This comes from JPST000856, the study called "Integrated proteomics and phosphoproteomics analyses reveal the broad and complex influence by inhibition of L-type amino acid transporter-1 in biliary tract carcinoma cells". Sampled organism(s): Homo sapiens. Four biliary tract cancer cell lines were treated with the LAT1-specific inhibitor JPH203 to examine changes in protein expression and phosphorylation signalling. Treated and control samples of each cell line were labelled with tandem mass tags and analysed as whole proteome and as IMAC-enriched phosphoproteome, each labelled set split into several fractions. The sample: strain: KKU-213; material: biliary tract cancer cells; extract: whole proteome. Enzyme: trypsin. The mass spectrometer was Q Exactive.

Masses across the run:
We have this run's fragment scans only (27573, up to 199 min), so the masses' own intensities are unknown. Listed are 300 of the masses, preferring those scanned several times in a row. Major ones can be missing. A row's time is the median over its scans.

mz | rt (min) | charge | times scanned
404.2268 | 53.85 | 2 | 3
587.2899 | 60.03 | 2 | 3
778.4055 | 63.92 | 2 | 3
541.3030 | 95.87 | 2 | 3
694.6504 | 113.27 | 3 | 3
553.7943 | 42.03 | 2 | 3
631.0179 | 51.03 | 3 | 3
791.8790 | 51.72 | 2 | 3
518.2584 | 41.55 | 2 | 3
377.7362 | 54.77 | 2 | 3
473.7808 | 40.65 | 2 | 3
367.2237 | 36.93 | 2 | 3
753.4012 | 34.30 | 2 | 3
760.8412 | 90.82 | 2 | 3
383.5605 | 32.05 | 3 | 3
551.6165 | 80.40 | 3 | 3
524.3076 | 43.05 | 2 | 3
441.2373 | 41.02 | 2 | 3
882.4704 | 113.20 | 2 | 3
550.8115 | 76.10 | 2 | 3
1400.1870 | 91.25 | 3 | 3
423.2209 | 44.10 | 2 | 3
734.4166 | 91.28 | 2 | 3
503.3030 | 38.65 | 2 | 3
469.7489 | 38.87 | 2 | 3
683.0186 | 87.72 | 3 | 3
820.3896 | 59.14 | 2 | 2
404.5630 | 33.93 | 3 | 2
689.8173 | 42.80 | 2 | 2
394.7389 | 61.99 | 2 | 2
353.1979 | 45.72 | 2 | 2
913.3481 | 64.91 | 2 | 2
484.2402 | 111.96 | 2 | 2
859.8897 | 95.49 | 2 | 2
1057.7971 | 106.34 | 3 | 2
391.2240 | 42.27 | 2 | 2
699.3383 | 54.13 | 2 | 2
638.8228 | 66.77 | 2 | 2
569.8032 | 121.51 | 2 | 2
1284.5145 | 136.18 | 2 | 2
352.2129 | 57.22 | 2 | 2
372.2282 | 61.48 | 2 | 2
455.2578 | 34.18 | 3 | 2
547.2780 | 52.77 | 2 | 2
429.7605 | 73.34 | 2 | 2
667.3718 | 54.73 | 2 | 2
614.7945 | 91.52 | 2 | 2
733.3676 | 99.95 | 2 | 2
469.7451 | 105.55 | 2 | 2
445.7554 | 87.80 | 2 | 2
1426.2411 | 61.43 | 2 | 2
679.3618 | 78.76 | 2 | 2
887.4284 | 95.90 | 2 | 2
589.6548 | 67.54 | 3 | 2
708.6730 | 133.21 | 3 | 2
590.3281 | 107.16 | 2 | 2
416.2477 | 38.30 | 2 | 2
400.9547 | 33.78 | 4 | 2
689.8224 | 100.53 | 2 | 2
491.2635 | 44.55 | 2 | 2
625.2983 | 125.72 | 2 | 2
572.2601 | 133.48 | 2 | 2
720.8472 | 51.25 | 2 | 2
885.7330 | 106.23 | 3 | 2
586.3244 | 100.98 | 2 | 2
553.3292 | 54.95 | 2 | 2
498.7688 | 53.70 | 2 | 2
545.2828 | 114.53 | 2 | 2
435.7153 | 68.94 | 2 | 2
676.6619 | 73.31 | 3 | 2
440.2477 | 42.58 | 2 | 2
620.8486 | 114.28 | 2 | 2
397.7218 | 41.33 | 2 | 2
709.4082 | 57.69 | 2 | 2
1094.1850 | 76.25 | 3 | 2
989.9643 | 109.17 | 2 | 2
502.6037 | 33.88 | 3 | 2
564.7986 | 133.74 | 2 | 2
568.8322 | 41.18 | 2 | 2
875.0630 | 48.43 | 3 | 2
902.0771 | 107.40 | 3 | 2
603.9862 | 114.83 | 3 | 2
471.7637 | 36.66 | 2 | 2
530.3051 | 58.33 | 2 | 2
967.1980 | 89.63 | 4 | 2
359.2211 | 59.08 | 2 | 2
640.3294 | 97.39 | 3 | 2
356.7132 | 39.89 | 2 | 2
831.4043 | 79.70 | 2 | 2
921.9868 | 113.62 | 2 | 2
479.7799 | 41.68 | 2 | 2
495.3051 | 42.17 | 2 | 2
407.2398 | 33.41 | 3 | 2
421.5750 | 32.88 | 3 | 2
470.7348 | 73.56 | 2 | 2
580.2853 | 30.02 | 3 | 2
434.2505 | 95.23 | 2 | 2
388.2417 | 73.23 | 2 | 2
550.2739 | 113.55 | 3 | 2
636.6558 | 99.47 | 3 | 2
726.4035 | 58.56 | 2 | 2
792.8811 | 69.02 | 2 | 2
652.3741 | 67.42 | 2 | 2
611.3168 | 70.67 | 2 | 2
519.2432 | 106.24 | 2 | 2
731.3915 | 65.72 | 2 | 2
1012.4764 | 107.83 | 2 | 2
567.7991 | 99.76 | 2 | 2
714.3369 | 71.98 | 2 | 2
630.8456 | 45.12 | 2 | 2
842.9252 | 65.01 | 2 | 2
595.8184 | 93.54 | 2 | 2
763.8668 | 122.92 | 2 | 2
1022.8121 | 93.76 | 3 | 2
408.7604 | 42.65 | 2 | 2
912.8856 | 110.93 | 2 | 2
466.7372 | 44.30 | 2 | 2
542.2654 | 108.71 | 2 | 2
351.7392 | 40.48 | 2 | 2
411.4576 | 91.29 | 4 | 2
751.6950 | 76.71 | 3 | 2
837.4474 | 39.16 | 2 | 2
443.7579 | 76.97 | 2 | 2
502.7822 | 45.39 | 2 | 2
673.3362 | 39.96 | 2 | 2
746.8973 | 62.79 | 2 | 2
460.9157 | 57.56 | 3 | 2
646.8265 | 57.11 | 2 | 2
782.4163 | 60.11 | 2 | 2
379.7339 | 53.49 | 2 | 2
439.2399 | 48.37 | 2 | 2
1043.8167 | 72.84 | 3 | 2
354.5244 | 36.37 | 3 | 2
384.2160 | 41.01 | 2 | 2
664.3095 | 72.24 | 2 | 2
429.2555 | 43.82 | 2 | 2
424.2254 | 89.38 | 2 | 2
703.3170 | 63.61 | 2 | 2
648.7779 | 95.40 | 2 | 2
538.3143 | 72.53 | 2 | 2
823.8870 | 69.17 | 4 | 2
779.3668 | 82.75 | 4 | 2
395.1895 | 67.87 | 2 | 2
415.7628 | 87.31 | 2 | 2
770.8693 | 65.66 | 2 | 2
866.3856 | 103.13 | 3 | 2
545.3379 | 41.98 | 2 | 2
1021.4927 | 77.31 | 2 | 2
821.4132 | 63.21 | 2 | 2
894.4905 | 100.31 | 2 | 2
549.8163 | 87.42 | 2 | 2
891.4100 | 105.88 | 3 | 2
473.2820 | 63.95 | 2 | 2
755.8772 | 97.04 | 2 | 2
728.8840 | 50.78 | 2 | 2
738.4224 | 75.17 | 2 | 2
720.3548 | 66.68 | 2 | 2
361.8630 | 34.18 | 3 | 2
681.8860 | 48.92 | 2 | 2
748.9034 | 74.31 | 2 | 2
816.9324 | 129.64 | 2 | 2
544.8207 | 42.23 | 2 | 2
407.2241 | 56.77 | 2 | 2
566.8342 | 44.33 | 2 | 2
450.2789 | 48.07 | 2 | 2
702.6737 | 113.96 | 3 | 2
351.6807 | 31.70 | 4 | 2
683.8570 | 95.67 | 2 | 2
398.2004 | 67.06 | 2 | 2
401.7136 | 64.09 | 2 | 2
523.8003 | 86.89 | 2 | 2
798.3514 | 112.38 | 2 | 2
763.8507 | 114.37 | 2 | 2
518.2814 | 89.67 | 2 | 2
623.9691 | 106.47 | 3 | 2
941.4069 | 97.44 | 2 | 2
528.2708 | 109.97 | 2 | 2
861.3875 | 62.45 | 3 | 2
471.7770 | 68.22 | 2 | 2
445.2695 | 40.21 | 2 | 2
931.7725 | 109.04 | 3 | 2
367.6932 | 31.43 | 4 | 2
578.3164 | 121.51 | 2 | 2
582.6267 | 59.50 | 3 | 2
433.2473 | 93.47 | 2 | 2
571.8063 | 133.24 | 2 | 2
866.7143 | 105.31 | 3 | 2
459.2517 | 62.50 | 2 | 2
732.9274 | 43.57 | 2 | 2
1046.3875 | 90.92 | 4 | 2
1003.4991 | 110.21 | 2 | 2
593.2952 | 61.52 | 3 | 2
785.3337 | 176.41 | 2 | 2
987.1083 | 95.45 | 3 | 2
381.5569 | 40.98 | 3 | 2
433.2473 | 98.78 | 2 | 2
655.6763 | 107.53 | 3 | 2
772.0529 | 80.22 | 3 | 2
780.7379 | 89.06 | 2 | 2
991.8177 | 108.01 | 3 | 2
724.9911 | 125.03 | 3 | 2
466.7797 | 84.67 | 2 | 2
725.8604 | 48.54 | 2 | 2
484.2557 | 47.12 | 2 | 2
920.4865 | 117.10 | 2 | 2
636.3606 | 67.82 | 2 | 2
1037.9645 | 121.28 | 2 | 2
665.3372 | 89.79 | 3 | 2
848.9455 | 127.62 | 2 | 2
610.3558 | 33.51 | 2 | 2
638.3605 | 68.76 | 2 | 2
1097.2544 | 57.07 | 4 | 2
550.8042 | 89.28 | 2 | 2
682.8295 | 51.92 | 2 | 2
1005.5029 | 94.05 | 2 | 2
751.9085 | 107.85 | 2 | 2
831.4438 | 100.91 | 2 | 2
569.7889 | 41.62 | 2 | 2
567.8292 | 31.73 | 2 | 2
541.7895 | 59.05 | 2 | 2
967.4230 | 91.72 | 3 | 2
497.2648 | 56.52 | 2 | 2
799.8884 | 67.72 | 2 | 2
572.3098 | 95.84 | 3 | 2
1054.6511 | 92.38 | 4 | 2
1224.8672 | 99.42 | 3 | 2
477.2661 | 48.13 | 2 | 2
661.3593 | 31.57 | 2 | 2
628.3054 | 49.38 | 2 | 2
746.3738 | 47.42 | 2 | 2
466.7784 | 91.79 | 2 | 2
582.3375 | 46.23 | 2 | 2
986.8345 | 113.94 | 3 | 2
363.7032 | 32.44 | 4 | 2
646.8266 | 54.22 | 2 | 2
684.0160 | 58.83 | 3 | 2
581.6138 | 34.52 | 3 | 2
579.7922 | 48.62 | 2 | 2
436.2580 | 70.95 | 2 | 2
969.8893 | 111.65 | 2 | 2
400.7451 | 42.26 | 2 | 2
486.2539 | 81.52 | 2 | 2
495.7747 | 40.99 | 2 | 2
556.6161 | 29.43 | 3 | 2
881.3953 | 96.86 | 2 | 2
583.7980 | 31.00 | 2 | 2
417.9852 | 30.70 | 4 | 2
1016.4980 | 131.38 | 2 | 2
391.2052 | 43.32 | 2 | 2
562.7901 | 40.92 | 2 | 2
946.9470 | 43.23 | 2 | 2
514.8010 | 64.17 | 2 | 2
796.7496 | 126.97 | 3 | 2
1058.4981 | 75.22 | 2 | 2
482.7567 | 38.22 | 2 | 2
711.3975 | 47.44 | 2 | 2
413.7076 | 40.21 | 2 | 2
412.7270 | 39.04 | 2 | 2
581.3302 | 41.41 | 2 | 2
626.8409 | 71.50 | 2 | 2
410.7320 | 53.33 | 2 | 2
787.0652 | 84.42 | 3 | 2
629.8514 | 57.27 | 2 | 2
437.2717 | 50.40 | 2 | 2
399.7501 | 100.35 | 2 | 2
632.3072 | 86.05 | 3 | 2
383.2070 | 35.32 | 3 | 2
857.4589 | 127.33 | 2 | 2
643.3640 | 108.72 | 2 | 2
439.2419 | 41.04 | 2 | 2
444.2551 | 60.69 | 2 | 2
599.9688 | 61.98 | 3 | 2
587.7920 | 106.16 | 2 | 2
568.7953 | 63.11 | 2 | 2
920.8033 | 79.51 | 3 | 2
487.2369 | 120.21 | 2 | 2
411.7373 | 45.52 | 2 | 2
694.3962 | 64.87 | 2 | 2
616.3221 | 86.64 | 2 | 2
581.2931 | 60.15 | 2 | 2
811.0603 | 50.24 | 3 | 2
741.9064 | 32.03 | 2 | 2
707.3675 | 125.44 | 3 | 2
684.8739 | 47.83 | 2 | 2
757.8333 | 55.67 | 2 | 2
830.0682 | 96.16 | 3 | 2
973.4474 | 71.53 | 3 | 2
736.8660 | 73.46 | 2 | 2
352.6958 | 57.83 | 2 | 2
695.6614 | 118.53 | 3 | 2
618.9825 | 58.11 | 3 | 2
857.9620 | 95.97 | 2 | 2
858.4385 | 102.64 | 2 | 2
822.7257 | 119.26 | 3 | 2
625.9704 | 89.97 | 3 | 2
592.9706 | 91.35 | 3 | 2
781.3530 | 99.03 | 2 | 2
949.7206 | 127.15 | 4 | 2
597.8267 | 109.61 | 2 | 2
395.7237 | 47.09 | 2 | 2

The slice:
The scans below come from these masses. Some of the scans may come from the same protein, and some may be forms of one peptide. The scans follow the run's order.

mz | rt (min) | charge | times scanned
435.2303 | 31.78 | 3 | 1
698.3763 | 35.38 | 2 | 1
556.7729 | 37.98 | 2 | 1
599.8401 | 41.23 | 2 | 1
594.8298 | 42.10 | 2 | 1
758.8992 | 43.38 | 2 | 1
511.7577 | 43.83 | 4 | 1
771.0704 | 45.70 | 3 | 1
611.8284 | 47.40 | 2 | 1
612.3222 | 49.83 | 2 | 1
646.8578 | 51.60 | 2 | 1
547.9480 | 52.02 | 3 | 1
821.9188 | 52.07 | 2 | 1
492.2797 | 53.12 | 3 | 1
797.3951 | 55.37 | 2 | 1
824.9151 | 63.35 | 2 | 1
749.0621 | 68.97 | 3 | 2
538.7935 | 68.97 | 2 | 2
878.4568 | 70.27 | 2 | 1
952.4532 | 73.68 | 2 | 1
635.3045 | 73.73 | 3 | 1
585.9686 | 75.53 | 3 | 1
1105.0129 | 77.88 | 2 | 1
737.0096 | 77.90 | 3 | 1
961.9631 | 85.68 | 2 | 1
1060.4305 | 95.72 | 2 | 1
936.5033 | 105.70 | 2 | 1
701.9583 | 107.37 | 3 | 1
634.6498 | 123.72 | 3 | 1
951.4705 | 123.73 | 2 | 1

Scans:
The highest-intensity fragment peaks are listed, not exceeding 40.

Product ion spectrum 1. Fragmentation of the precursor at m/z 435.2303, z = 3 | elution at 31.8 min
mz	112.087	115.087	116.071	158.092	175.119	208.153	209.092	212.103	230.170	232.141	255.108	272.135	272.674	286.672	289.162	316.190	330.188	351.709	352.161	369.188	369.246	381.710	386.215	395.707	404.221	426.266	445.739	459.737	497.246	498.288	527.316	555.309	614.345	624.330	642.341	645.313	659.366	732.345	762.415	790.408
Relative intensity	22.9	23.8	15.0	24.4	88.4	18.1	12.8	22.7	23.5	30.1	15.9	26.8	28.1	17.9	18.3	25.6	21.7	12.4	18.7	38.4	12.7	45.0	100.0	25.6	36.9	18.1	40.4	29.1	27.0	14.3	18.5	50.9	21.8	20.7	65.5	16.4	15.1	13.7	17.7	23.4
Hits:
1. [+229.1629]-RGESMQPNR, 99%
From: Eukaryotic translation initiation factor 3 subunit G (EIF3G, O75821)
Assigned peaks: 112.087 -> imm. R-NH3 | 158.092 -> y1-NH3 | 175.119 -> y1 | 212.103 -> PN internal | 230.170 -> whole tag | 272.135 -> y2-NH3 | 286.672 -> b3++ | 289.162 -> y2 | 330.188 -> b4++ | 369.188 -> y3-NH3 | 386.215 -> y3 | 395.707 -> b5++ | 426.266 -> b2-NH3 | 459.737 -> b6++ | 497.246 -> y4-NH3 | 555.309 -> b3-NH3 | 642.341 -> b4-NH3 | 645.313 -> y5 | 659.366 -> b4 | 732.345 -> y6 | 762.415 -> a5 | 790.408 -> b5

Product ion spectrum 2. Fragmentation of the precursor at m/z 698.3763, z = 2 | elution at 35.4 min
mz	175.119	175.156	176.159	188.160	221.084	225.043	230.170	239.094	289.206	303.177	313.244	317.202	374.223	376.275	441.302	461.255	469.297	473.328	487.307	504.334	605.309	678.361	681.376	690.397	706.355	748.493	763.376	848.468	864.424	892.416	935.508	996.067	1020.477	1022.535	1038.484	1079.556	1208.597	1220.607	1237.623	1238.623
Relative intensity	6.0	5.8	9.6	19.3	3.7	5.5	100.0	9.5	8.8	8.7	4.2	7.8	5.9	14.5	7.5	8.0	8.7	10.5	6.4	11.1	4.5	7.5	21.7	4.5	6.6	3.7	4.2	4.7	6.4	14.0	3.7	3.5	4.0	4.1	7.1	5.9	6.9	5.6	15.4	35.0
Hits:
1. [+229.1629]-SGSSGTGEQK[+229.1629], 99%
From: Stress-70 protein, mitochondrial (HSPA9, P38646)
Assigned peaks: 230.170 -> whole tag | 289.206 -> a1 | 317.202 -> b1 | 374.223 -> b2 | 376.275 -> y1 | 461.255 -> b3 | 487.307 -> y2-NH3 | 504.334 -> y2 | 605.309 -> b5 | 678.361 -> a6 | 690.397 -> y4 | 706.355 -> b6 | 763.376 -> b7 | 848.468 -> y6 | 864.424 -> a8 | 892.416 -> b8 | 1020.477 -> b9 | 1022.535 -> y8 | 1079.556 -> y9

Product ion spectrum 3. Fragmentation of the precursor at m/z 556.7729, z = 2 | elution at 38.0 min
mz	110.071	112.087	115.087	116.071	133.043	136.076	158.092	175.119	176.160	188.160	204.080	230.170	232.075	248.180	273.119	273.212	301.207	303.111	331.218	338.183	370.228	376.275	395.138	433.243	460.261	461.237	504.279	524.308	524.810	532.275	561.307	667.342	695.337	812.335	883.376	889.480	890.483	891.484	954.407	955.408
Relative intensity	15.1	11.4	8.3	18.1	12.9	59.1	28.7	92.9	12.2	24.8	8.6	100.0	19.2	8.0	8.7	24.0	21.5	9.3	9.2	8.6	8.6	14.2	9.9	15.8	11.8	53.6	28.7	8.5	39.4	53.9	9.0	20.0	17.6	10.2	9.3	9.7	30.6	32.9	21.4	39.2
Hits:
1. [+229.1629]-AC[+57.0215]AYQDR, 99%
From: Abasic site processing protein HMCES (HMCES, Q96FZ2)
Assigned peaks: 112.087 -> imm. R-NH3 | 133.043 -> imm. C(cam) | 136.076 -> imm. Y | 158.092 -> y1-NH3 | 175.119 -> y1 | 204.080 -> C[+57.0215]A-CO internal | 230.170 -> whole tag | 232.075 -> C[+57.0215]A internal | 273.119 -> y2-NH3 | 273.212 -> a1 | 301.207 -> b1 | 395.138 -> C[+57.0215]AY internal | 433.243 -> a2 | 461.237 -> b2 | 504.279 -> a3 | 532.275 -> b3 | 667.342 -> a4 | 695.337 -> b4 | 812.335 -> y6

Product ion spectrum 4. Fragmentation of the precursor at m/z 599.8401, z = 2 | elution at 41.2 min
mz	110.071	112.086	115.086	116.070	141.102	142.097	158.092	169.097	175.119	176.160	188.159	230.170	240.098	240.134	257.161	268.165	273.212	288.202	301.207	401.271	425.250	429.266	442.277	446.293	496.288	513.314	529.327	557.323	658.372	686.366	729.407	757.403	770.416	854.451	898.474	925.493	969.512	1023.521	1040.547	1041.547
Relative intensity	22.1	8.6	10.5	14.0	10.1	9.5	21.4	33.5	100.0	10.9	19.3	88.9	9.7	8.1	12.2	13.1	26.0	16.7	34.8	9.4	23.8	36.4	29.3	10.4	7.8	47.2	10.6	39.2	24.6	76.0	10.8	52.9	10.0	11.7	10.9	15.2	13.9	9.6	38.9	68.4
Hits:
1. [+229.1629]-AQQEAPAVR, 99%
From: Probable ATP-dependent RNA helicase DDX28 (DDX28, Q9NUL7)
Assigned peaks: 112.086 -> imm. R-NH3 | 141.102 -> AP-CO internal | 158.092 -> y1-NH3 | 169.097 -> AP internal | 175.119 -> y1 | 230.170 -> whole tag | 240.134 -> APA internal | 257.161 -> y5++ | 268.165 -> PAV internal | 273.212 -> a1 | 301.207 -> b1 | 401.271 -> a2 | 425.250 -> y4-NH3 | 429.266 -> b2 | 442.277 -> y4 | 496.288 -> y5-NH3 | 513.314 -> y5 | 529.327 -> a3 | 557.323 -> b3 | 658.372 -> a4 | 686.366 -> b4 | 729.407 -> a5 | 757.403 -> b5 | 770.416 -> y7 | 854.451 -> b6 | 898.474 -> y8 | 925.493 -> b7

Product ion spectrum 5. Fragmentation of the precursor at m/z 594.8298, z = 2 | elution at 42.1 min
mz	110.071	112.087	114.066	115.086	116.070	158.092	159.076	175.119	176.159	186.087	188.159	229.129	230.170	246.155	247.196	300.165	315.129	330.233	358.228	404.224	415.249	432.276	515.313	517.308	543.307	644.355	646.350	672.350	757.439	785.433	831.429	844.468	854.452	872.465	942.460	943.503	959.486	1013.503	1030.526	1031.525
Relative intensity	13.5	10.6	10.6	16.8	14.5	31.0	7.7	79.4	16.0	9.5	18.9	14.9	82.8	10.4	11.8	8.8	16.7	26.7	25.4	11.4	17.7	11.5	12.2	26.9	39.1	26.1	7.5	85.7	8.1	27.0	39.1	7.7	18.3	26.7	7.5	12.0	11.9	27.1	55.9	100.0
Hits:
1. [+229.1629]-QGQELSAAR, 99%
From: UBX domain-containing protein 1 (UBXN1, Q04323)
Assigned peaks: 112.087 -> imm. R-NH3 | 158.092 -> y1-NH3 | 159.076 -> SA internal | 175.119 -> y1 | 186.087 -> GQ internal | 229.129 -> y2-NH3 | 230.170 -> whole tag | 246.155 -> y2 | 300.165 -> y3-NH3 | 315.129 -> GQE internal | 330.233 -> a1 | 358.228 -> b1 | 404.224 -> y4 | 415.249 -> b2 | 515.313 -> a3 | 517.308 -> y5 | 543.307 -> b3 | 644.355 -> a4 | 646.350 -> y6 | 672.350 -> b4 | 757.439 -> a5 | 785.433 -> b5 | 831.429 -> y8 | 844.468 -> a6 | 854.452 -> b6-H2O | 872.465 -> b6 | 943.503 -> b7

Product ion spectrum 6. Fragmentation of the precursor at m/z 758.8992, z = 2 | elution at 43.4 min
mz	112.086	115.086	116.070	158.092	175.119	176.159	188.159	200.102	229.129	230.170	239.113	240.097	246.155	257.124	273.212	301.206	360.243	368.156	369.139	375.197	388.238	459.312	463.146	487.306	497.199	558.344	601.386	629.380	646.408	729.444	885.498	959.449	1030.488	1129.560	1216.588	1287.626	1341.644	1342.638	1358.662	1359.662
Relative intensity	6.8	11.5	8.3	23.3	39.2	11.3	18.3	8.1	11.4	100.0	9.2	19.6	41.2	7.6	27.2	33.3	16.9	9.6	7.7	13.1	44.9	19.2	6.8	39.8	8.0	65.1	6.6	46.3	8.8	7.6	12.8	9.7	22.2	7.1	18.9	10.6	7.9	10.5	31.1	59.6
Hits:
1. [+229.1629]-ASVAAQQQEEAR, 99%
From: E3 ubiquitin-protein ligase ZNF598 (ZNF598, Q86UK7)
Assigned peaks: 112.086 -> imm. R-NH3 | 158.092 -> y1-NH3 | 175.119 -> y1 | 200.102 -> AQ internal | 229.129 -> y2-NH3 | 230.170 -> whole tag | 246.155 -> y2 | 257.124 -> QQ internal | 273.212 -> a1 | 301.206 -> b1 | 360.243 -> a2 | 375.197 -> y3 | 388.238 -> b2 | 459.312 -> a3 | 487.306 -> b3 | 558.344 -> b4 | 601.386 -> a5 | 629.380 -> b5 | 885.498 -> b7 | 959.449 -> y8 | 1030.488 -> y9 | 1129.560 -> y10 | 1216.588 -> y11

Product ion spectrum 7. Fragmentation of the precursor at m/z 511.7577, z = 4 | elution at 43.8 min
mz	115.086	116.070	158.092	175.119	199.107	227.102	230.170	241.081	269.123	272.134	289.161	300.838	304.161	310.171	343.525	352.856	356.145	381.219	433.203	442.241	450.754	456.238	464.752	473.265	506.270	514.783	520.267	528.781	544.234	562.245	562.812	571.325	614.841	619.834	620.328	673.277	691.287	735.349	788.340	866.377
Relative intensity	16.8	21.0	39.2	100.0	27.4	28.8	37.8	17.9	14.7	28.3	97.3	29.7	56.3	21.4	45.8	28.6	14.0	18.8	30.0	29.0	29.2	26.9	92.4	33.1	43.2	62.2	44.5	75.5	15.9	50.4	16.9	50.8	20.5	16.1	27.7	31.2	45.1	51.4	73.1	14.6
Hits:
1. [+229.1629]-RRPC[+57.0215]EQISPEEEER, 99%
From: Fos-related antigen 1 (FOSL1, P15407)
Assigned peaks: 158.092 -> y1-NH3 | 175.119 -> y1 | 199.107 -> PE-CO internal | 227.102 -> PE internal | 230.170 -> whole tag | 304.161 -> y2 | 310.171 -> b5+++ | 352.856 -> b6+++ | 356.145 -> PEE internal | 433.203 -> y3 | 456.238 -> b5-NH3++ | 464.752 -> b5++ | 520.267 -> b6-NH3++ | 528.781 -> b6++ | 544.234 -> y4-H2O | 562.245 -> y4 | 619.834 -> b8-H2O++ | 620.328 -> b8-NH3++ | 673.277 -> y5-H2O | 691.287 -> y5 | 788.340 -> y6

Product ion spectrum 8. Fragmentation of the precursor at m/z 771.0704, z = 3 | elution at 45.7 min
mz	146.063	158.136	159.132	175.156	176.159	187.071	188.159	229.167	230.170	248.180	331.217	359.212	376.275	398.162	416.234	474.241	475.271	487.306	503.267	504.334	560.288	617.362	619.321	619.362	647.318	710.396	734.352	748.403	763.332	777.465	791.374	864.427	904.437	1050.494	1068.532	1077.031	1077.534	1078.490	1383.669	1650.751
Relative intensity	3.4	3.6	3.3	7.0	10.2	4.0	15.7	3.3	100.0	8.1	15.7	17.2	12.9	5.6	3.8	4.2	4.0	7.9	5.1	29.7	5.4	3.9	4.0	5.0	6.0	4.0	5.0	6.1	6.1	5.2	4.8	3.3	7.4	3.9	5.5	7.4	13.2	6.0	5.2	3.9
Hits:
1. [+229.1629]-EGSGSSGTGEQK[+229.1629]EDQK[+229.1629], 99%
From: Stress-70 protein, mitochondrial (HSPA9, P38646)
Assigned peaks: 230.170 -> whole tag | 331.217 -> a1 | 359.212 -> b1 | 376.275 -> y1 | 416.234 -> b2 | 475.271 -> a3 | 487.306 -> y2-NH3 | 503.267 -> b3 | 504.334 -> y2 | 560.288 -> b4 | 617.362 -> y6++ | 619.321 -> a5 | 619.362 -> y3 | 647.318 -> b5 | 710.396 -> y8++ | 734.352 -> b6 | 748.403 -> y4 | 791.374 -> b7 | 904.437 -> b14++ | 1050.494 -> a10 | 1078.490 -> b10

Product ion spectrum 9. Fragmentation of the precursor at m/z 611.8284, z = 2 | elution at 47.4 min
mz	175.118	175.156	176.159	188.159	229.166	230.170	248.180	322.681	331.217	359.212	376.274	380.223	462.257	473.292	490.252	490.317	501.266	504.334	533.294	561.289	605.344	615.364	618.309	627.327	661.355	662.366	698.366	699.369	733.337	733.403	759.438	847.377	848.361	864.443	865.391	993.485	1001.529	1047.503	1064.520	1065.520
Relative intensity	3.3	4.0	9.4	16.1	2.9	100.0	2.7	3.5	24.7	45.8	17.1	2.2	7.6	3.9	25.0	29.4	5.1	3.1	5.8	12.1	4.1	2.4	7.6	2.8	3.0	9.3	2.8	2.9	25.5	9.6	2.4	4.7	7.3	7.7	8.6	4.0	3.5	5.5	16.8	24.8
Hits:
1. [+229.1629]-EMAGDNK[+229.1629], 99%
From: Stress-70 protein, mitochondrial (HSPA9, P38646)
Assigned peaks: 230.170 -> whole tag | 322.681 -> y4-H2O++ | 331.217 -> a1 | 359.212 -> b1 | 376.274 -> y1 | 462.257 -> a2 | 473.292 -> y2-NH3 | 490.252 -> b2 | 490.317 -> y2 | 533.294 -> a3 | 561.289 -> b3 | 605.344 -> y3 | 618.309 -> b4 | 662.366 -> y4 | 733.337 -> b5 | 733.403 -> y5 | 847.377 -> b6 | 864.443 -> y6

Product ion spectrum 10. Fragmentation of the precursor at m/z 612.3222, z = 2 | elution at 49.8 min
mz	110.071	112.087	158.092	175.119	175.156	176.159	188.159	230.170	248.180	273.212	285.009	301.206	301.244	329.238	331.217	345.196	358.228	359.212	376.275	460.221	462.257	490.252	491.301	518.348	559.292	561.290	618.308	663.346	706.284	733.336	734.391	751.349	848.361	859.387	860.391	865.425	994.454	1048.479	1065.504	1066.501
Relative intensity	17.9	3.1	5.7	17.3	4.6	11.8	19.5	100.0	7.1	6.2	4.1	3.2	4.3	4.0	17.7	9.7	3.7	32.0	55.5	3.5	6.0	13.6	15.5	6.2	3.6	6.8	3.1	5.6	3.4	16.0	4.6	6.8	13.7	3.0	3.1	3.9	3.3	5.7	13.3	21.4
Relative to scan 9, this peptide measures about 0.99 Da heavier. Shared peaks include that scan's b1, b2, b3, b4, b5 and y1. Moved by the same mass: that scan's b6 to 848.361, y2 to 491.301, y4 to 663.346, y5 to 734.391, y6 to 865.425.
Hits:
1. [+229.1629]-EMAGDN[+0.9840]K[+229.1629], 99%
From: Stress-70 protein, mitochondrial (HSPA9, P38646)
Assigned peaks: 230.170 -> whole tag | 331.217 -> a1 | 359.212 -> b1 | 376.275 -> y1 | 462.257 -> a2 | 490.252 -> b2 | 491.301 -> y2 | 561.290 -> b3 | 618.308 -> b4 | 663.346 -> y4 | 733.336 -> b5 | 734.391 -> y5 | 848.361 -> b6 | 865.425 -> y6

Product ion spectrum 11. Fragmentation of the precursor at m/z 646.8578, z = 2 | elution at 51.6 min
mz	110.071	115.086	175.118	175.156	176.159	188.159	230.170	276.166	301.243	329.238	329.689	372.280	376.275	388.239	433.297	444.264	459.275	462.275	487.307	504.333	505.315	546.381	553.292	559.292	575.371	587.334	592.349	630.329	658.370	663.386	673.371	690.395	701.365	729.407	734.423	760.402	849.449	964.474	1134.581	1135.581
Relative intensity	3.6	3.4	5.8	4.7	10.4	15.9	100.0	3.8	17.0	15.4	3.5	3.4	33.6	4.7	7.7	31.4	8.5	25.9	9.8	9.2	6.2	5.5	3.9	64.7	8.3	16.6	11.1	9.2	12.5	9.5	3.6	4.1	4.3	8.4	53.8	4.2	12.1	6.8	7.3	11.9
Hits:
1. [+229.1629]-VDN[+0.9840]AASEK[+229.1629], 99%
From: Cleavage stimulation factor subunit 2 tau variant (CSTF2T, Q9H0L4) (or a close relative)
Assigned peaks: 230.170 -> whole tag | 301.243 -> a1 | 329.238 -> b1 | 376.275 -> y1 | 444.264 -> b2 | 487.307 -> y2-H2O | 505.315 -> y2 | 559.292 -> b3 | 592.349 -> y3 | 630.329 -> b4 | 663.386 -> y4 | 673.371 -> a5 | 701.365 -> b5 | 734.423 -> y5 | 849.449 -> y6 | 964.474 -> y7

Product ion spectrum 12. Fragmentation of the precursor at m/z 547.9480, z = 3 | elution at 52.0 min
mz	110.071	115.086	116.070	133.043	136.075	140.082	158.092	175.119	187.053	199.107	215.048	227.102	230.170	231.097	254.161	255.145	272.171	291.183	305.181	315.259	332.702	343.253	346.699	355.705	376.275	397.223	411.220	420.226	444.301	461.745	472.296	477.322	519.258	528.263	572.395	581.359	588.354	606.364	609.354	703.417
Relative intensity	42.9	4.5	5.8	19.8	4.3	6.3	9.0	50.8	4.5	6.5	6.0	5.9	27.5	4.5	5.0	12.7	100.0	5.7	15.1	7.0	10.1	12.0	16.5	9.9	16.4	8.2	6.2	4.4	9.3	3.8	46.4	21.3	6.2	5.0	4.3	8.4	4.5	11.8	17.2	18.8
Hits:
1. [+229.1629]-IEHTETDTVDPR, 99%
From: Mechanosensitive cation channel TMEM63B (TMEM63B, Q5T3F8)
Assigned peaks: 110.071 -> imm. H | 158.092 -> y1-NH3 | 175.119 -> y1 | 230.170 -> whole tag | 231.097 -> TE internal | 254.161 -> y2-H2O | 255.145 -> y2-NH3 | 272.171 -> y2 | 305.181 -> b3++ | 315.259 -> a1 | 343.253 -> b1 | 346.699 -> b4-H2O++ | 355.705 -> b4++ | 411.220 -> b5-H2O++ | 420.226 -> b5++ | 444.301 -> a2 | 461.745 -> b6-H2O++ | 472.296 -> b2 | 519.258 -> b7-H2O++ | 528.263 -> b7++ | 581.359 -> a3 | 609.354 -> b3

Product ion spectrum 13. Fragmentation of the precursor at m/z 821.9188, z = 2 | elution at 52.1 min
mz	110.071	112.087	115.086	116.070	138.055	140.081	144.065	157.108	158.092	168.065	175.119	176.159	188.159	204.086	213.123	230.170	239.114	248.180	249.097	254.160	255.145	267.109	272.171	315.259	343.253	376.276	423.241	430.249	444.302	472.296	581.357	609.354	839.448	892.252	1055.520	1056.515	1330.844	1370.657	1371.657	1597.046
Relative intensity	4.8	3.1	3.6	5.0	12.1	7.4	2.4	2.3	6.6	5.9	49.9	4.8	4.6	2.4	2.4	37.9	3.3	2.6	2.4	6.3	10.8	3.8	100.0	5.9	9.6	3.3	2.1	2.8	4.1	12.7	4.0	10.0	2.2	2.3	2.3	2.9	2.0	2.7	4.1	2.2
Hits:
1. [+229.1629]-IEHTETDTVDPR with an M+1 precursor, 99%
From: Mechanosensitive cation channel TMEM63B (TMEM63B, Q5T3F8)
Assigned peaks: 110.071 -> imm. H | 112.087 -> imm. R-NH3 | 157.108 -> y1-H2O | 158.092 -> y1-NH3 | 175.119 -> y1 | 230.170 -> whole tag | 239.114 -> HT internal | 249.097 -> EH-H2O internal | 254.160 -> y2-H2O | 255.145 -> y2-NH3 | 267.109 -> EH internal | 272.171 -> y2 | 315.259 -> a1 | 343.253 -> b1 | 444.302 -> a2 | 472.296 -> b2 | 581.357 -> a3 | 609.354 -> b3 | 839.448 -> b5 | 1055.520 -> b7 | 1056.515 -> b7 isotope | 1370.657 -> b10 | 1371.657 -> b10 isotope

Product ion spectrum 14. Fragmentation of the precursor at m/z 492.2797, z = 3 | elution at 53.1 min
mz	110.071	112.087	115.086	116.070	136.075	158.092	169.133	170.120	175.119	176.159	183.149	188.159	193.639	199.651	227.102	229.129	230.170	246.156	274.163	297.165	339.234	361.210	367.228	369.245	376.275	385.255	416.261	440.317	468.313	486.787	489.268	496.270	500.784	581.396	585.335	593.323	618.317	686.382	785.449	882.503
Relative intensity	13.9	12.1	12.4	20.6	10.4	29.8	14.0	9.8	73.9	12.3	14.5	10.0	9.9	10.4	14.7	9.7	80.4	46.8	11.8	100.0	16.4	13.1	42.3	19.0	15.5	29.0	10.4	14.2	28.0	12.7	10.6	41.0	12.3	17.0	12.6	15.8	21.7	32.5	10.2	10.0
Hits:
1. [+229.1629]-HEPPVTAEPIR, 99%
From: Pseudouridylate synthase RPUSD2 (RPUSD2, Q8IZ73)
Assigned peaks: 110.071 -> imm. H | 112.087 -> imm. R-NH3 | 158.092 -> y1-NH3 | 175.119 -> y1 | 227.102 -> EP internal | 230.170 -> whole tag | 297.165 -> b3++ | 339.234 -> a1 | 367.228 -> b1 | 385.255 -> y3 | 496.270 -> b2 | 585.335 -> y5 | 593.323 -> b3 | 686.382 -> y6 | 785.449 -> y7 | 882.503 -> y8

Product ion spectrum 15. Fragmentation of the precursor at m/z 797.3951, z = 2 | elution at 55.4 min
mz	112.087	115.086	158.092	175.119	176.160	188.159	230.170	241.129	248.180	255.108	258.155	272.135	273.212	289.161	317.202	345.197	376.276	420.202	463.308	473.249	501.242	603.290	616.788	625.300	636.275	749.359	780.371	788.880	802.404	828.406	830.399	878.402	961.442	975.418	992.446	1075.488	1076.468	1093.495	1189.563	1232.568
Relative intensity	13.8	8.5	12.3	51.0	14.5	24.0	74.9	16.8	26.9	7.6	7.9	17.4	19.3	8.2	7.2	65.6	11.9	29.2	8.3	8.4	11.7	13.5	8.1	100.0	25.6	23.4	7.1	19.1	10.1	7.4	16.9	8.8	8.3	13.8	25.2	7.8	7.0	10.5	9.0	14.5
Hits:
1. [+229.1629]-DRTQDFPESNR, 95%
From: Fidgetin-like protein 1 (FIGNL1, Q6PIW4)
Assigned peaks: 112.087 -> imm. R-NH3 | 158.092 -> y1-NH3 | 175.119 -> y1 | 230.170 -> whole tag | 258.155 -> RT internal | 272.135 -> y2-NH3 | 289.161 -> y2 | 317.202 -> a1 | 345.197 -> b1 | 501.242 -> RTQD internal | 616.788 -> y10-NH3++ | 625.300 -> y10++ | 749.359 -> y6 | 788.880 -> prec-NH3++ | 828.406 -> b5-NH3 | 975.418 -> y8-NH3 | 992.446 -> y8 | 1075.488 -> y9-H2O | 1076.468 -> y9-NH3 | 1093.495 -> y9 | 1232.568 -> y10-NH3

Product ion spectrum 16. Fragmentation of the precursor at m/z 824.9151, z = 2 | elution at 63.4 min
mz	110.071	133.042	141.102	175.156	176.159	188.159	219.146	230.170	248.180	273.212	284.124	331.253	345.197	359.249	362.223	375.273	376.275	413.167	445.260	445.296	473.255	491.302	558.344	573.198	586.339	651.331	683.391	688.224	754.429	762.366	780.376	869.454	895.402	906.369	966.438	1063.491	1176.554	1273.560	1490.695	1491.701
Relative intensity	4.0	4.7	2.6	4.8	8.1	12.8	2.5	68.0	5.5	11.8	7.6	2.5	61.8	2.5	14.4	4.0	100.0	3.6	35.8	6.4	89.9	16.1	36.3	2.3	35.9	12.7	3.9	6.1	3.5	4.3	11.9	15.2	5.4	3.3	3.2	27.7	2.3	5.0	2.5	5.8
Hits:
1. [+229.1629]-DQLPADEC[+57.0215]N[+0.9840]K[+229.1629], 99%
From: Stress-70 protein, mitochondrial (HSPA9, P38646)
Assigned peaks: 133.042 -> imm. C(cam) | 230.170 -> whole tag | 284.124 -> PAD internal | 345.197 -> b1 | 359.249 -> y1-NH3 | 376.275 -> y1 | 413.167 -> PADE internal | 445.260 -> a2 | 473.255 -> b2 | 491.302 -> y2 | 558.344 -> a3 | 573.198 -> PADEC[+57.0215] internal | 586.339 -> b3 | 651.331 -> y3 | 683.391 -> b4 | 688.224 -> PADEC[+57.0215]N[+0.9840] internal | 754.429 -> b5 | 762.366 -> y4-H2O | 780.376 -> y4 | 869.454 -> b6 | 895.402 -> y5 | 966.438 -> y6 | 1063.491 -> y7 | 1273.560 -> b9

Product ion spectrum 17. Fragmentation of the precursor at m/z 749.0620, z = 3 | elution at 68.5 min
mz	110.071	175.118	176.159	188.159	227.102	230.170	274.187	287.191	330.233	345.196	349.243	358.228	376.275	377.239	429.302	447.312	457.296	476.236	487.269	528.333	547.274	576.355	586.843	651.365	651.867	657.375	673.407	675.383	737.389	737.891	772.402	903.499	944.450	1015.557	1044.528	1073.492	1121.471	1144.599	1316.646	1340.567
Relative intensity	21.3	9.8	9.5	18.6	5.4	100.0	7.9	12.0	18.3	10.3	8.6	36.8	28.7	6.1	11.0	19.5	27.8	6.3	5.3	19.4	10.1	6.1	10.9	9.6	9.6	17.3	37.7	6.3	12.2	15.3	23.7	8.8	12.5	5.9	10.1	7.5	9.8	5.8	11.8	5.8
Hits:
1. [+229.1629]-GAVAEDGDELRTEPEAK[+229.1629], 99%
From: DNA repair nuclease/redox regulator APEX1 (APEX1, P27695)
Assigned peaks: 227.102 -> EP internal | 230.170 -> whole tag | 287.191 -> b1 | 330.233 -> a2 | 358.228 -> b2 | 376.275 -> y1 | 429.302 -> a3 | 447.312 -> y2 | 457.296 -> b3 | 528.333 -> b4 | 576.355 -> y3 | 586.843 -> y8++ | 651.365 -> y9++ | 651.867 -> y9++ isotope | 657.375 -> b5 | 673.407 -> y4 | 737.389 -> y11++ | 737.891 -> y11++ isotope | 772.402 -> b6 | 903.499 -> y6 | 944.450 -> b8 | 1073.492 -> b9

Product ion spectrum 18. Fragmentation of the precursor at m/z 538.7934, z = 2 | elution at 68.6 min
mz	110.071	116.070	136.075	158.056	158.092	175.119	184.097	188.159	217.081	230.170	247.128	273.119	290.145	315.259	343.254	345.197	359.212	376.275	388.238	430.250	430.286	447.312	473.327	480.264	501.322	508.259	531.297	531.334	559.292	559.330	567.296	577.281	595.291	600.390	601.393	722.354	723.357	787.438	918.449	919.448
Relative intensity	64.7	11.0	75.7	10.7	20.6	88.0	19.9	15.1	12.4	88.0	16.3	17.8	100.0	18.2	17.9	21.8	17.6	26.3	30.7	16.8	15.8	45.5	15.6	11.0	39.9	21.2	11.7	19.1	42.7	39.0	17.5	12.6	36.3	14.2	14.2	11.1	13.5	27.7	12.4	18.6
Hits:
1. [+229.1629]-LSELDDR, 98%
From: Vesicle-associated membrane protein 3 (VAMP3, Q15836) (or a close relative)
Assigned peaks: 158.092 -> y1-NH3 | 175.119 -> y1 | 230.170 -> whole tag | 273.119 -> y2-NH3 | 290.145 -> y2 | 315.259 -> a1 | 343.254 -> b1 | 430.286 -> b2 | 531.334 -> a3 | 559.330 -> b3 | 787.438 -> b5

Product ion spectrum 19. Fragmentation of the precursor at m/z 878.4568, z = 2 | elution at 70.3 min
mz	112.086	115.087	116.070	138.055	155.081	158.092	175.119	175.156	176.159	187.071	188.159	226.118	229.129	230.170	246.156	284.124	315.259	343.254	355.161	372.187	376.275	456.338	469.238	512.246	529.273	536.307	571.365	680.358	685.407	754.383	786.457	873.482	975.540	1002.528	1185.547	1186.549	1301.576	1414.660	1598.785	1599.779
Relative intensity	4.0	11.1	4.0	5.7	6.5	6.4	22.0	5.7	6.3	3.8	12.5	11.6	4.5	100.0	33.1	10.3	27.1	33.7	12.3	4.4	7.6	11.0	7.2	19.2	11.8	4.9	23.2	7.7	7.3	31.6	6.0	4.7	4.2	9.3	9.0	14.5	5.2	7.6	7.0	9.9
Hits:
1. [+229.1629]-ILDNTSEPQPGEAR, 99%
From: Carnitine O-palmitoyltransferase 1, liver isoform (CPT1A, P50416)
Assigned peaks: 112.086 -> imm. R-NH3 | 155.081 -> PG internal | 158.092 -> y1-NH3 | 175.119 -> y1 | 187.071 -> GE internal | 226.118 -> PQ internal | 229.129 -> y2-NH3 | 230.170 -> whole tag | 246.156 -> y2 | 284.124 -> PGE internal | 315.259 -> a1 | 343.254 -> b1 | 355.161 -> EPQ internal | 456.338 -> b2 | 512.246 -> y5-NH3 | 529.273 -> y5 | 571.365 -> b3 | 685.407 -> b4 | 754.383 -> y7 | 786.457 -> b5 | 873.482 -> b6 | 1002.528 -> b7 | 1185.547 -> y11

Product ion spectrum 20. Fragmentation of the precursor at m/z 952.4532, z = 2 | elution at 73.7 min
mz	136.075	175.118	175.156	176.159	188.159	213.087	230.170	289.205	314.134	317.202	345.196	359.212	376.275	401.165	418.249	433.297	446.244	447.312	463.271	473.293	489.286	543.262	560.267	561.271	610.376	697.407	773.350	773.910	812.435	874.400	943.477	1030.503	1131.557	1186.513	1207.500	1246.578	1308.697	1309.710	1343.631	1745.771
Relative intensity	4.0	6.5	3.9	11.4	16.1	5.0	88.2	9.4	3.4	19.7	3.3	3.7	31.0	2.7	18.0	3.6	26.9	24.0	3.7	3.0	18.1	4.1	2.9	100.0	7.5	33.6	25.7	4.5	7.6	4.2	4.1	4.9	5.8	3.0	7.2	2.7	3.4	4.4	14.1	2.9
Hits:
1. [+229.1629]-SEDPDTSMDSYAK[+229.1629], 99%
From: Carnitine O-palmitoyltransferase 1, liver isoform (CPT1A, P50416)
Assigned peaks: 136.075 -> imm. Y | 213.087 -> DP internal | 230.170 -> whole tag | 289.205 -> a1 | 314.134 -> PDT internal | 317.202 -> b1 | 376.275 -> y1 | 401.165 -> PDTS internal | 418.249 -> a2 | 446.244 -> b2 | 447.312 -> y2 | 543.262 -> b3-H2O | 561.271 -> b3 | 610.376 -> y3 | 697.407 -> y4 | 773.350 -> b5 | 812.435 -> y5 | 874.400 -> b6 | 943.477 -> y6 | 1030.503 -> y7 | 1131.557 -> y8 | 1207.500 -> b9 | 1246.578 -> y9 | 1343.631 -> y10

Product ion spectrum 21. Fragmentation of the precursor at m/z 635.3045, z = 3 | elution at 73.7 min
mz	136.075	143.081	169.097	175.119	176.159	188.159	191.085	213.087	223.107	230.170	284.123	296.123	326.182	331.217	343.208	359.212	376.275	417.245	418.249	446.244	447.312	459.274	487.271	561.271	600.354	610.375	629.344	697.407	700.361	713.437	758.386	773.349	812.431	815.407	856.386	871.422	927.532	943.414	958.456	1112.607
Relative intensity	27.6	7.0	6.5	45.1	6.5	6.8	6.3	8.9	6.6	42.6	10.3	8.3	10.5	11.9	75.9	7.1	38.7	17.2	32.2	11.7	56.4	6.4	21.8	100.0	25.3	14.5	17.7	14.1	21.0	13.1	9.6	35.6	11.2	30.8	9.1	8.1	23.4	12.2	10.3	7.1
Same neutral mass as scan 20, in a different charge state and at about the same time. Shared peaks include that scan's b2, b3, b5, y1, y2, y3, y4 and y5.
Hits:
1. [+229.1629]-SEDPDTSMDSYAK[+229.1629], 99%
From: Carnitine O-palmitoyltransferase 1, liver isoform (CPT1A, P50416)
Assigned peaks: 136.075 -> imm. Y | 213.087 -> DP internal | 230.170 -> whole tag | 376.275 -> y1 | 418.249 -> a2 | 446.244 -> b2 | 447.312 -> y2 | 561.271 -> b3 | 610.375 -> y3 | 697.407 -> y4 | 773.349 -> b5 | 812.431 -> y5 | 856.386 -> b6-H2O | 943.414 -> b7-H2O

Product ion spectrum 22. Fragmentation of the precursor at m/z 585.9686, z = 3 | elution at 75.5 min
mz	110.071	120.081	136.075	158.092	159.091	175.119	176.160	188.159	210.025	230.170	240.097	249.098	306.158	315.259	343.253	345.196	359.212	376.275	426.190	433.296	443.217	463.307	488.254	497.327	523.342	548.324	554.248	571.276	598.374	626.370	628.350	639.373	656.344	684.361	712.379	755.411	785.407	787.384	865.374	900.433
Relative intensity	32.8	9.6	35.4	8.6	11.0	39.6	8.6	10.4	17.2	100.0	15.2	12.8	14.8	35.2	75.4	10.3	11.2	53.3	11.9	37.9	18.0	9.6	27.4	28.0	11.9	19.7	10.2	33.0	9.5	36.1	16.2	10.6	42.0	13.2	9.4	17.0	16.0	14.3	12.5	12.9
Hits:
1. [+229.1629]-IPGEETDTIQHMR, 99%
From: Carnitine O-palmitoyltransferase 1, liver isoform (CPT1A, P50416)
Assigned peaks: 110.071 -> imm. H | 158.092 -> y1-NH3 | 175.119 -> y1 | 230.170 -> whole tag | 306.158 -> y2 | 315.259 -> a1 | 343.253 -> b1 | 426.190 -> y3-NH3 | 443.217 -> y3 | 497.327 -> b3 | 554.248 -> y4-NH3 | 571.276 -> y4 | 598.374 -> a4 | 626.370 -> b4 | 684.361 -> y5 | 755.411 -> b5 | 785.407 -> y6 | 900.433 -> y7

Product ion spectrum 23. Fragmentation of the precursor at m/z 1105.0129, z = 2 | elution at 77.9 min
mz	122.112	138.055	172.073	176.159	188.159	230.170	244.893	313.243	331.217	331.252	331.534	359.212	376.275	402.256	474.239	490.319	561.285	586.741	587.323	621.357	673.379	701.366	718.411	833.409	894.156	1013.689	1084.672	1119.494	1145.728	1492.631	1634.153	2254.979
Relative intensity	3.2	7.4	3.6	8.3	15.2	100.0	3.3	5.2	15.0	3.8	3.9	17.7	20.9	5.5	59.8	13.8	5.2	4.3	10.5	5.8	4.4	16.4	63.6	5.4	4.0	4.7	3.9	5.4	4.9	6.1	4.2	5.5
Hits:
1. [+229.1629]-EDLNC[+57.0215]QEEEDPMNK[+229.1629], 99%
From: Eukaryotic translation initiation factor 3 subunit G (EIF3G, O75821)
Assigned peaks: 230.170 -> whole tag | 331.217 -> a1 | 359.212 -> b1 | 376.275 -> y1 | 474.239 -> b2 | 490.319 -> y2 | 587.323 -> b3 | 621.357 -> y3 | 701.366 -> b4 | 718.411 -> y4

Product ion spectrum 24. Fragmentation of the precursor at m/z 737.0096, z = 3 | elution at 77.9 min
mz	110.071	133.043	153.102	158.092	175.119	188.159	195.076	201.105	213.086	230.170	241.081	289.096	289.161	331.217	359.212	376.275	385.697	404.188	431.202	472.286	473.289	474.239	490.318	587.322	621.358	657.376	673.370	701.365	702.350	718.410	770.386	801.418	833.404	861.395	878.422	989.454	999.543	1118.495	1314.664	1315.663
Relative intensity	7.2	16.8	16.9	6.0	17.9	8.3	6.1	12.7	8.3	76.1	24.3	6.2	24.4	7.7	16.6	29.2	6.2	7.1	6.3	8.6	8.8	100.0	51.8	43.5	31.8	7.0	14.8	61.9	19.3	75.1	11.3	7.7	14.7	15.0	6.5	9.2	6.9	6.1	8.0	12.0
Same neutral mass as scan 23, in a different charge state and at about the same time. The peaks in common include that scan's b1, b2, b3, b4, y1, y2, y3 and y4.
Hits:
1. [+229.1629]-EDLNC[+57.0215]QEEEDPMNK[+229.1629], 99%
From: Eukaryotic translation initiation factor 3 subunit G (EIF3G, O75821)
Assigned peaks: 133.043 -> imm. C(cam) | 213.086 -> DP internal | 230.170 -> whole tag | 289.096 -> C[+57.0215]Q internal | 331.217 -> a1 | 359.212 -> b1 | 376.275 -> y1 | 473.289 -> y2-NH3 | 474.239 -> b2 | 490.318 -> y2 | 587.322 -> b3 | 621.358 -> y3 | 673.370 -> a4 | 701.365 -> b4 | 718.410 -> y4 | 833.404 -> a5 | 861.395 -> b5 | 989.454 -> b6 | 1118.495 -> b7

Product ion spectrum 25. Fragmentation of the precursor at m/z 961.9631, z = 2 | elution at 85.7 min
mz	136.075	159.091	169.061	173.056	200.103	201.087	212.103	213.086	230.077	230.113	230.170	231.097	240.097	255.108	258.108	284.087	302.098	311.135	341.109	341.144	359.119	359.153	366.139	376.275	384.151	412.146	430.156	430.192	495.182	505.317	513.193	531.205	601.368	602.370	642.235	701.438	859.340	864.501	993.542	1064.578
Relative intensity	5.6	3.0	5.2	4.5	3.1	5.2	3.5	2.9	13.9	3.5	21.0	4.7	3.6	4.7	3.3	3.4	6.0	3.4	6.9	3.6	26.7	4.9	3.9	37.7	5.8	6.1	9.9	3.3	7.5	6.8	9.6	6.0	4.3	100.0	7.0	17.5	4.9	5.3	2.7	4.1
Hits:
1. [+42.0106]-SGDGATEQAAEYVPEK[+229.1629], 99%
From: Cleavage stimulation factor subunit 3 (CSTF3, Q12996)
Assigned peaks: 136.075 -> imm. Y | 169.061 -> b2-H2O | 173.056 -> GD internal | 200.103 -> QA internal | 201.087 -> AE internal | 212.103 -> GAT-H2O internal | 213.086 -> TE-H2O internal | 230.077 -> GDG internal | 230.113 -> GAT internal | 230.170 -> whole tag | 231.097 -> TE internal | 240.097 -> EQ-H2O internal | 258.108 -> EQ internal | 284.087 -> b3-H2O | 302.098 -> b3 | 341.109 -> b4-H2O | 341.144 -> TEQ-H2O internal | 359.119 -> b4 | 359.153 -> TEQ internal | 376.275 -> y1 | 412.146 -> b5-H2O | 430.156 -> b5 | 430.192 -> ATEQ internal | 505.317 -> y2 | 513.193 -> b6-H2O | 531.205 -> b6 | 602.370 -> y3 | 642.235 -> b7-H2O | 701.438 -> y4 | 859.340 -> b9 | 864.501 -> y5 | 993.542 -> y6 | 1064.578 -> y7

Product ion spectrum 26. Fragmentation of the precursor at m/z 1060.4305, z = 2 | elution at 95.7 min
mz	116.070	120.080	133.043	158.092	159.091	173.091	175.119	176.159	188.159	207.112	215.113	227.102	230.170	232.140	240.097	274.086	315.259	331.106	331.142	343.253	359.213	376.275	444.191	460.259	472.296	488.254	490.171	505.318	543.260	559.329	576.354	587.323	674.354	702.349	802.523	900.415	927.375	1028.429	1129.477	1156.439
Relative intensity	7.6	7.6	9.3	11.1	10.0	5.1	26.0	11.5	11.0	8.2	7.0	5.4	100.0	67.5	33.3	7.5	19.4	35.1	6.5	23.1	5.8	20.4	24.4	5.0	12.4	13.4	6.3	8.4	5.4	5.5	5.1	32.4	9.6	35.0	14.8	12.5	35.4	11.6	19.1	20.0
Hits:
1. [+229.1629]-IEDDM[+15.9949]DGGDWSFC[+57.0215]DGR, 99%
From: Integrin alpha-6 (ITGA6, P23229)
Assigned peaks: 120.080 -> imm. F | 133.043 -> imm. C(cam) | 158.092 -> y1-NH3 | 159.091 -> imm. W | 175.119 -> y1 | 215.113 -> y2-NH3 | 230.170 -> whole tag | 232.140 -> y2 | 315.259 -> a1 | 343.253 -> b1 | 472.296 -> b2 | 490.171 -> y4-NH3 | 559.329 -> a3 | 587.323 -> b3 | 674.354 -> a4 | 702.349 -> b4 | 900.415 -> b6-CH4SO | 927.375 -> y7 | 1028.429 -> prec-CH4SO++ | 1129.477 -> b9-CH4SO | 1156.439 -> y10

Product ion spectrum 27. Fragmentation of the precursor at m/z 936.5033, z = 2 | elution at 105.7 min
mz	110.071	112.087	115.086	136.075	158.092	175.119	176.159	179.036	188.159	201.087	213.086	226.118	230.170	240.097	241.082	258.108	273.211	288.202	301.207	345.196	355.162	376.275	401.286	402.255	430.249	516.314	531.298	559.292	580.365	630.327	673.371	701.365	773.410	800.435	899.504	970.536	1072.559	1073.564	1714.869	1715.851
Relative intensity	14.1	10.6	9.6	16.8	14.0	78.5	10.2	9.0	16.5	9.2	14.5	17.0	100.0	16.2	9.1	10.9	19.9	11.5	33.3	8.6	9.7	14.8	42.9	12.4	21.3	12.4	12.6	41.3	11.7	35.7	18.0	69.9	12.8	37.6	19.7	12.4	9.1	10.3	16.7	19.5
Hits:
1. [+229.1629]-AEEAAVVAEQEDLLR, 99%
From: Golgin subfamily A member 1 (GOLGA1, Q92805)
Assigned peaks: 112.087 -> imm. R-NH3 | 158.092 -> y1-NH3 | 175.119 -> y1 | 201.087 -> EA internal | 230.170 -> whole tag | 240.097 -> EQ-H2O internal | 258.108 -> EQ internal | 273.211 -> a1 | 288.202 -> y2 | 301.207 -> b1 | 401.286 -> y3 | 402.255 -> a2 | 430.249 -> b2 | 516.314 -> y4 | 531.298 -> a3 | 559.292 -> b3 | 630.327 -> b4 | 673.371 -> a5 | 701.365 -> b5 | 773.410 -> y6 | 800.435 -> b6 | 899.504 -> b7 | 970.536 -> b8 | 1072.559 -> y9 | 1073.564 -> y9 isotope

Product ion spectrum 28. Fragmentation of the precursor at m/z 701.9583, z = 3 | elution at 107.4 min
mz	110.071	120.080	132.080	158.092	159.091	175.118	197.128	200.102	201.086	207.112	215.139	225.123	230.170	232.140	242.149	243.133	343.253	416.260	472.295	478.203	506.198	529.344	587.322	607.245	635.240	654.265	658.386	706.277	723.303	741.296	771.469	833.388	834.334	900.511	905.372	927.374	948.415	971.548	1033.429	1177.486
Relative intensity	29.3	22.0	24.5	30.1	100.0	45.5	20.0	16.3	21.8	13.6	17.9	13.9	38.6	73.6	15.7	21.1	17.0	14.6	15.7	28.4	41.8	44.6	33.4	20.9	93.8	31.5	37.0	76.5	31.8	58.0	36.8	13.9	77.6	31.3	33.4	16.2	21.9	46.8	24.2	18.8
Against scan 26, this peptide measures about 15.99 Da lighter. Shared peaks include scan 26's b1, b2, b3, y1, y2 and y7.
Hits:
1. [+229.1629]-IEDDMDGGDWSFC[+57.0215]DGR, 99%
From: Integrin alpha-6 (ITGA6, P23229)
Assigned peaks: 120.080 -> imm. F | 158.092 -> y1-NH3 | 159.091 -> imm. W | 175.118 -> y1 | 230.170 -> whole tag | 232.140 -> y2 | 343.253 -> b1 | 472.295 -> b2 | 587.322 -> b3 | 654.265 -> y5 | 741.296 -> y6 | 833.388 -> b5 | 927.374 -> y7 | 948.415 -> b6 | 1177.486 -> b9

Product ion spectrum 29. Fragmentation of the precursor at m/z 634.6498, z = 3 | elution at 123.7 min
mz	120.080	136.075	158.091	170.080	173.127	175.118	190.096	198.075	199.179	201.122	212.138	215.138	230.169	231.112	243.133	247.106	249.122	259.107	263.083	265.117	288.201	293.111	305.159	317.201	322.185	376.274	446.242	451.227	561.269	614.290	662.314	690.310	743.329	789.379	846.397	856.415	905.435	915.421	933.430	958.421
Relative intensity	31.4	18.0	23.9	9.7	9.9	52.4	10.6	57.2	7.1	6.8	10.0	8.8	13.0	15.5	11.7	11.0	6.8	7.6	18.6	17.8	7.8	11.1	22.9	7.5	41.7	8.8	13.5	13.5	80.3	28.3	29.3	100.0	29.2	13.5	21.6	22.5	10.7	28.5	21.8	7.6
Hits:
1. [+229.1629]-SEDEVGSLIEYEFR, 99%
From: Integrin alpha-6 (ITGA6, P23229)
Assigned peaks: 120.080 -> imm. F | 136.075 -> imm. Y | 158.091 -> y1-NH3 | 173.127 -> SL-CO internal | 175.118 -> y1 | 201.122 -> SL internal | 215.138 -> IE-CO internal | 230.169 -> whole tag | 243.133 -> IE internal | 265.117 -> EY-CO internal | 293.111 -> EY internal | 305.159 -> y2-NH3 | 317.201 -> b1 | 322.185 -> y2 | 446.242 -> b2 | 451.227 -> y3 | 561.269 -> b3 | 614.290 -> y4 | 662.314 -> a4 | 690.310 -> b4 | 743.329 -> y5 | 789.379 -> b5 | 846.397 -> b6 | 856.415 -> y6 | 905.435 -> a7 | 915.421 -> b7-H2O | 933.430 -> b7

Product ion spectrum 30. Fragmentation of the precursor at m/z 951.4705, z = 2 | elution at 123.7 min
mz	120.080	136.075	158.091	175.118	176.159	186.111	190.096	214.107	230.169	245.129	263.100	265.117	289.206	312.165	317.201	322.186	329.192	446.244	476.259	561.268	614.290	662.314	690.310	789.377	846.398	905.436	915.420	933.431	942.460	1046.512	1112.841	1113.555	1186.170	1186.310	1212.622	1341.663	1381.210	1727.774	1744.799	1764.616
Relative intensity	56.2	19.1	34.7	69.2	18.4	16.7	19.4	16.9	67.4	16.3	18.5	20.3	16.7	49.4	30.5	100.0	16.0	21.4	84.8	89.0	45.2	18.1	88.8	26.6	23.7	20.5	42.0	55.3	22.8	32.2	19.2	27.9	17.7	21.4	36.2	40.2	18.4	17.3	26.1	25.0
Same neutral mass as scan 29, in a different charge state and at about the same time. Recurring here: that scan's b3, b4, b5, b6, b7, y1, y2 and y4.
Hits:
1. [+229.1629]-SEDEVGSLIEYEFR, 99%
From: Integrin alpha-6 (ITGA6, P23229)
Assigned peaks: 120.080 -> imm. F | 136.075 -> imm. Y | 158.091 -> y1-NH3 | 175.118 -> y1 | 230.169 -> whole tag | 289.206 -> a1 | 317.201 -> b1 | 322.186 -> y2 | 446.244 -> b2 | 561.268 -> b3 | 614.290 -> y4 | 662.314 -> a4 | 690.310 -> b4 | 789.377 -> b5 | 846.398 -> b6 | 905.436 -> a7 | 915.420 -> b7-H2O | 933.431 -> b7 | 942.460 -> prec-H2O++ | 1046.512 -> b8 | 1113.555 -> y9 | 1212.622 -> y10 | 1341.663 -> y11

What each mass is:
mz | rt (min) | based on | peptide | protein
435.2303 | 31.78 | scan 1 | [+229.1629]-RGESMQPNR | EIF3G
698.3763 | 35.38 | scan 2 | [+229.1629]-SGSSGTGEQK[+229.1629] | HSPA9
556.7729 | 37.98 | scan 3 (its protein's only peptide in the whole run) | [+229.1629]-AC[+57.0215]AYQDR | HMCES (rests on one peptide)
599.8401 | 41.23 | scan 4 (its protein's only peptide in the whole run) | [+229.1629]-AQQEAPAVR | DDX28 (rests on one peptide)
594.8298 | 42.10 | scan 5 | [+229.1629]-QGQELSAAR | UBXN1
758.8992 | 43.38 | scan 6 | [+229.1629]-ASVAAQQQEEAR | ZNF598
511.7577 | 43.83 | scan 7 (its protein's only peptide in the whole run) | [+229.1629]-RRPC[+57.0215]EQISPEEEER | FOSL1 (rests on one peptide)
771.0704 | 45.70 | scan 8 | [+229.1629]-EGSGSSGTGEQK[+229.1629]EDQK[+229.1629] | HSPA9
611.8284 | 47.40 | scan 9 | [+229.1629]-EMAGDNK[+229.1629] | HSPA9
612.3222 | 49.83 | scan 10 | [+229.1629]-EMAGDN[+0.9840]K[+229.1629] | HSPA9
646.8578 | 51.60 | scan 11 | [+229.1629]-VDN[+0.9840]AASEK[+229.1629] | CSTF2T (or a close relative)
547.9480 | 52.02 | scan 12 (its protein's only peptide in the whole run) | [+229.1629]-IEHTETDTVDPR | TMEM63B (rests on one peptide)
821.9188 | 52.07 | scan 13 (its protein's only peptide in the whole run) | [+229.1629]-IEHTETDTVDPR with an M+1 precursor | TMEM63B (rests on one peptide)
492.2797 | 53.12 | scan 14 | [+229.1629]-HEPPVTAEPIR | RPUSD2
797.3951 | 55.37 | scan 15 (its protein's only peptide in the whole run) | [+229.1629]-DRTQDFPESNR | FIGNL1 (rests on one peptide)
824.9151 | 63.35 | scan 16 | [+229.1629]-DQLPADEC[+57.0215]N[+0.9840]K[+229.1629] | HSPA9
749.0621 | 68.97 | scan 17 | [+229.1629]-GAVAEDGDELRTEPEAK[+229.1629] | APEX1
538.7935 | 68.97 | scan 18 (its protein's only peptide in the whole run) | [+229.1629]-LSELDDR | VAMP3 (or a close relative) (rests on one peptide)
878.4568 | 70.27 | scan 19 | [+229.1629]-ILDNTSEPQPGEAR | CPT1A
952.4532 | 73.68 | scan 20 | [+229.1629]-SEDPDTSMDSYAK[+229.1629] | CPT1A
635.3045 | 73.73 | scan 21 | [+229.1629]-SEDPDTSMDSYAK[+229.1629] | CPT1A
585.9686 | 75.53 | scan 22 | [+229.1629]-IPGEETDTIQHMR | CPT1A
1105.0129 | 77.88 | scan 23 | [+229.1629]-EDLNC[+57.0215]QEEEDPMNK[+229.1629] | EIF3G
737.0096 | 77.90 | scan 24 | [+229.1629]-EDLNC[+57.0215]QEEEDPMNK[+229.1629] | EIF3G
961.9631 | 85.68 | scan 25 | [+42.0106]-SGDGATEQAAEYVPEK[+229.1629] | CSTF3
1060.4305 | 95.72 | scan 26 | [+229.1629]-IEDDM[+15.9949]DGGDWSFC[+57.0215]DGR | ITGA6
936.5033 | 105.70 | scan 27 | [+229.1629]-AEEAAVVAEQEDLLR | GOLGA1
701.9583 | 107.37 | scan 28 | [+229.1629]-IEDDMDGGDWSFC[+57.0215]DGR | ITGA6
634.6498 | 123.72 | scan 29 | [+229.1629]-SEDEVGSLIEYEFR | ITGA6
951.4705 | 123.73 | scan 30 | [+229.1629]-SEDEVGSLIEYEFR | ITGA6

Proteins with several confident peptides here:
- Scans 1, 23 and 24: 2 peptides of Eukaryotic translation initiation factor 3 subunit G (EIF3G, O75821). These scans cover residues 135-148 and 225-233 of its 320 residues.
- Scans 2, 8, 9, 10 and 16: 4 peptides of Stress-70 protein, mitochondrial (HSPA9, P38646). These scans cover residues 492-498, 601-610 and 660-675 of its 679 residues.
- Scans 19, 20, 21 and 22: 3 peptides of Carnitine O-palmitoyltransferase 1, liver isoform (CPT1A, P50416). These scans cover residues 317-329, 366-379 and 429-441 of its 773 residues.
- Scans 26, 28, 29 and 30: 2 peptides of Integrin alpha-6 (ITGA6, P23229). These scans cover residues 163-178 and 861-874 of its 1130 residues.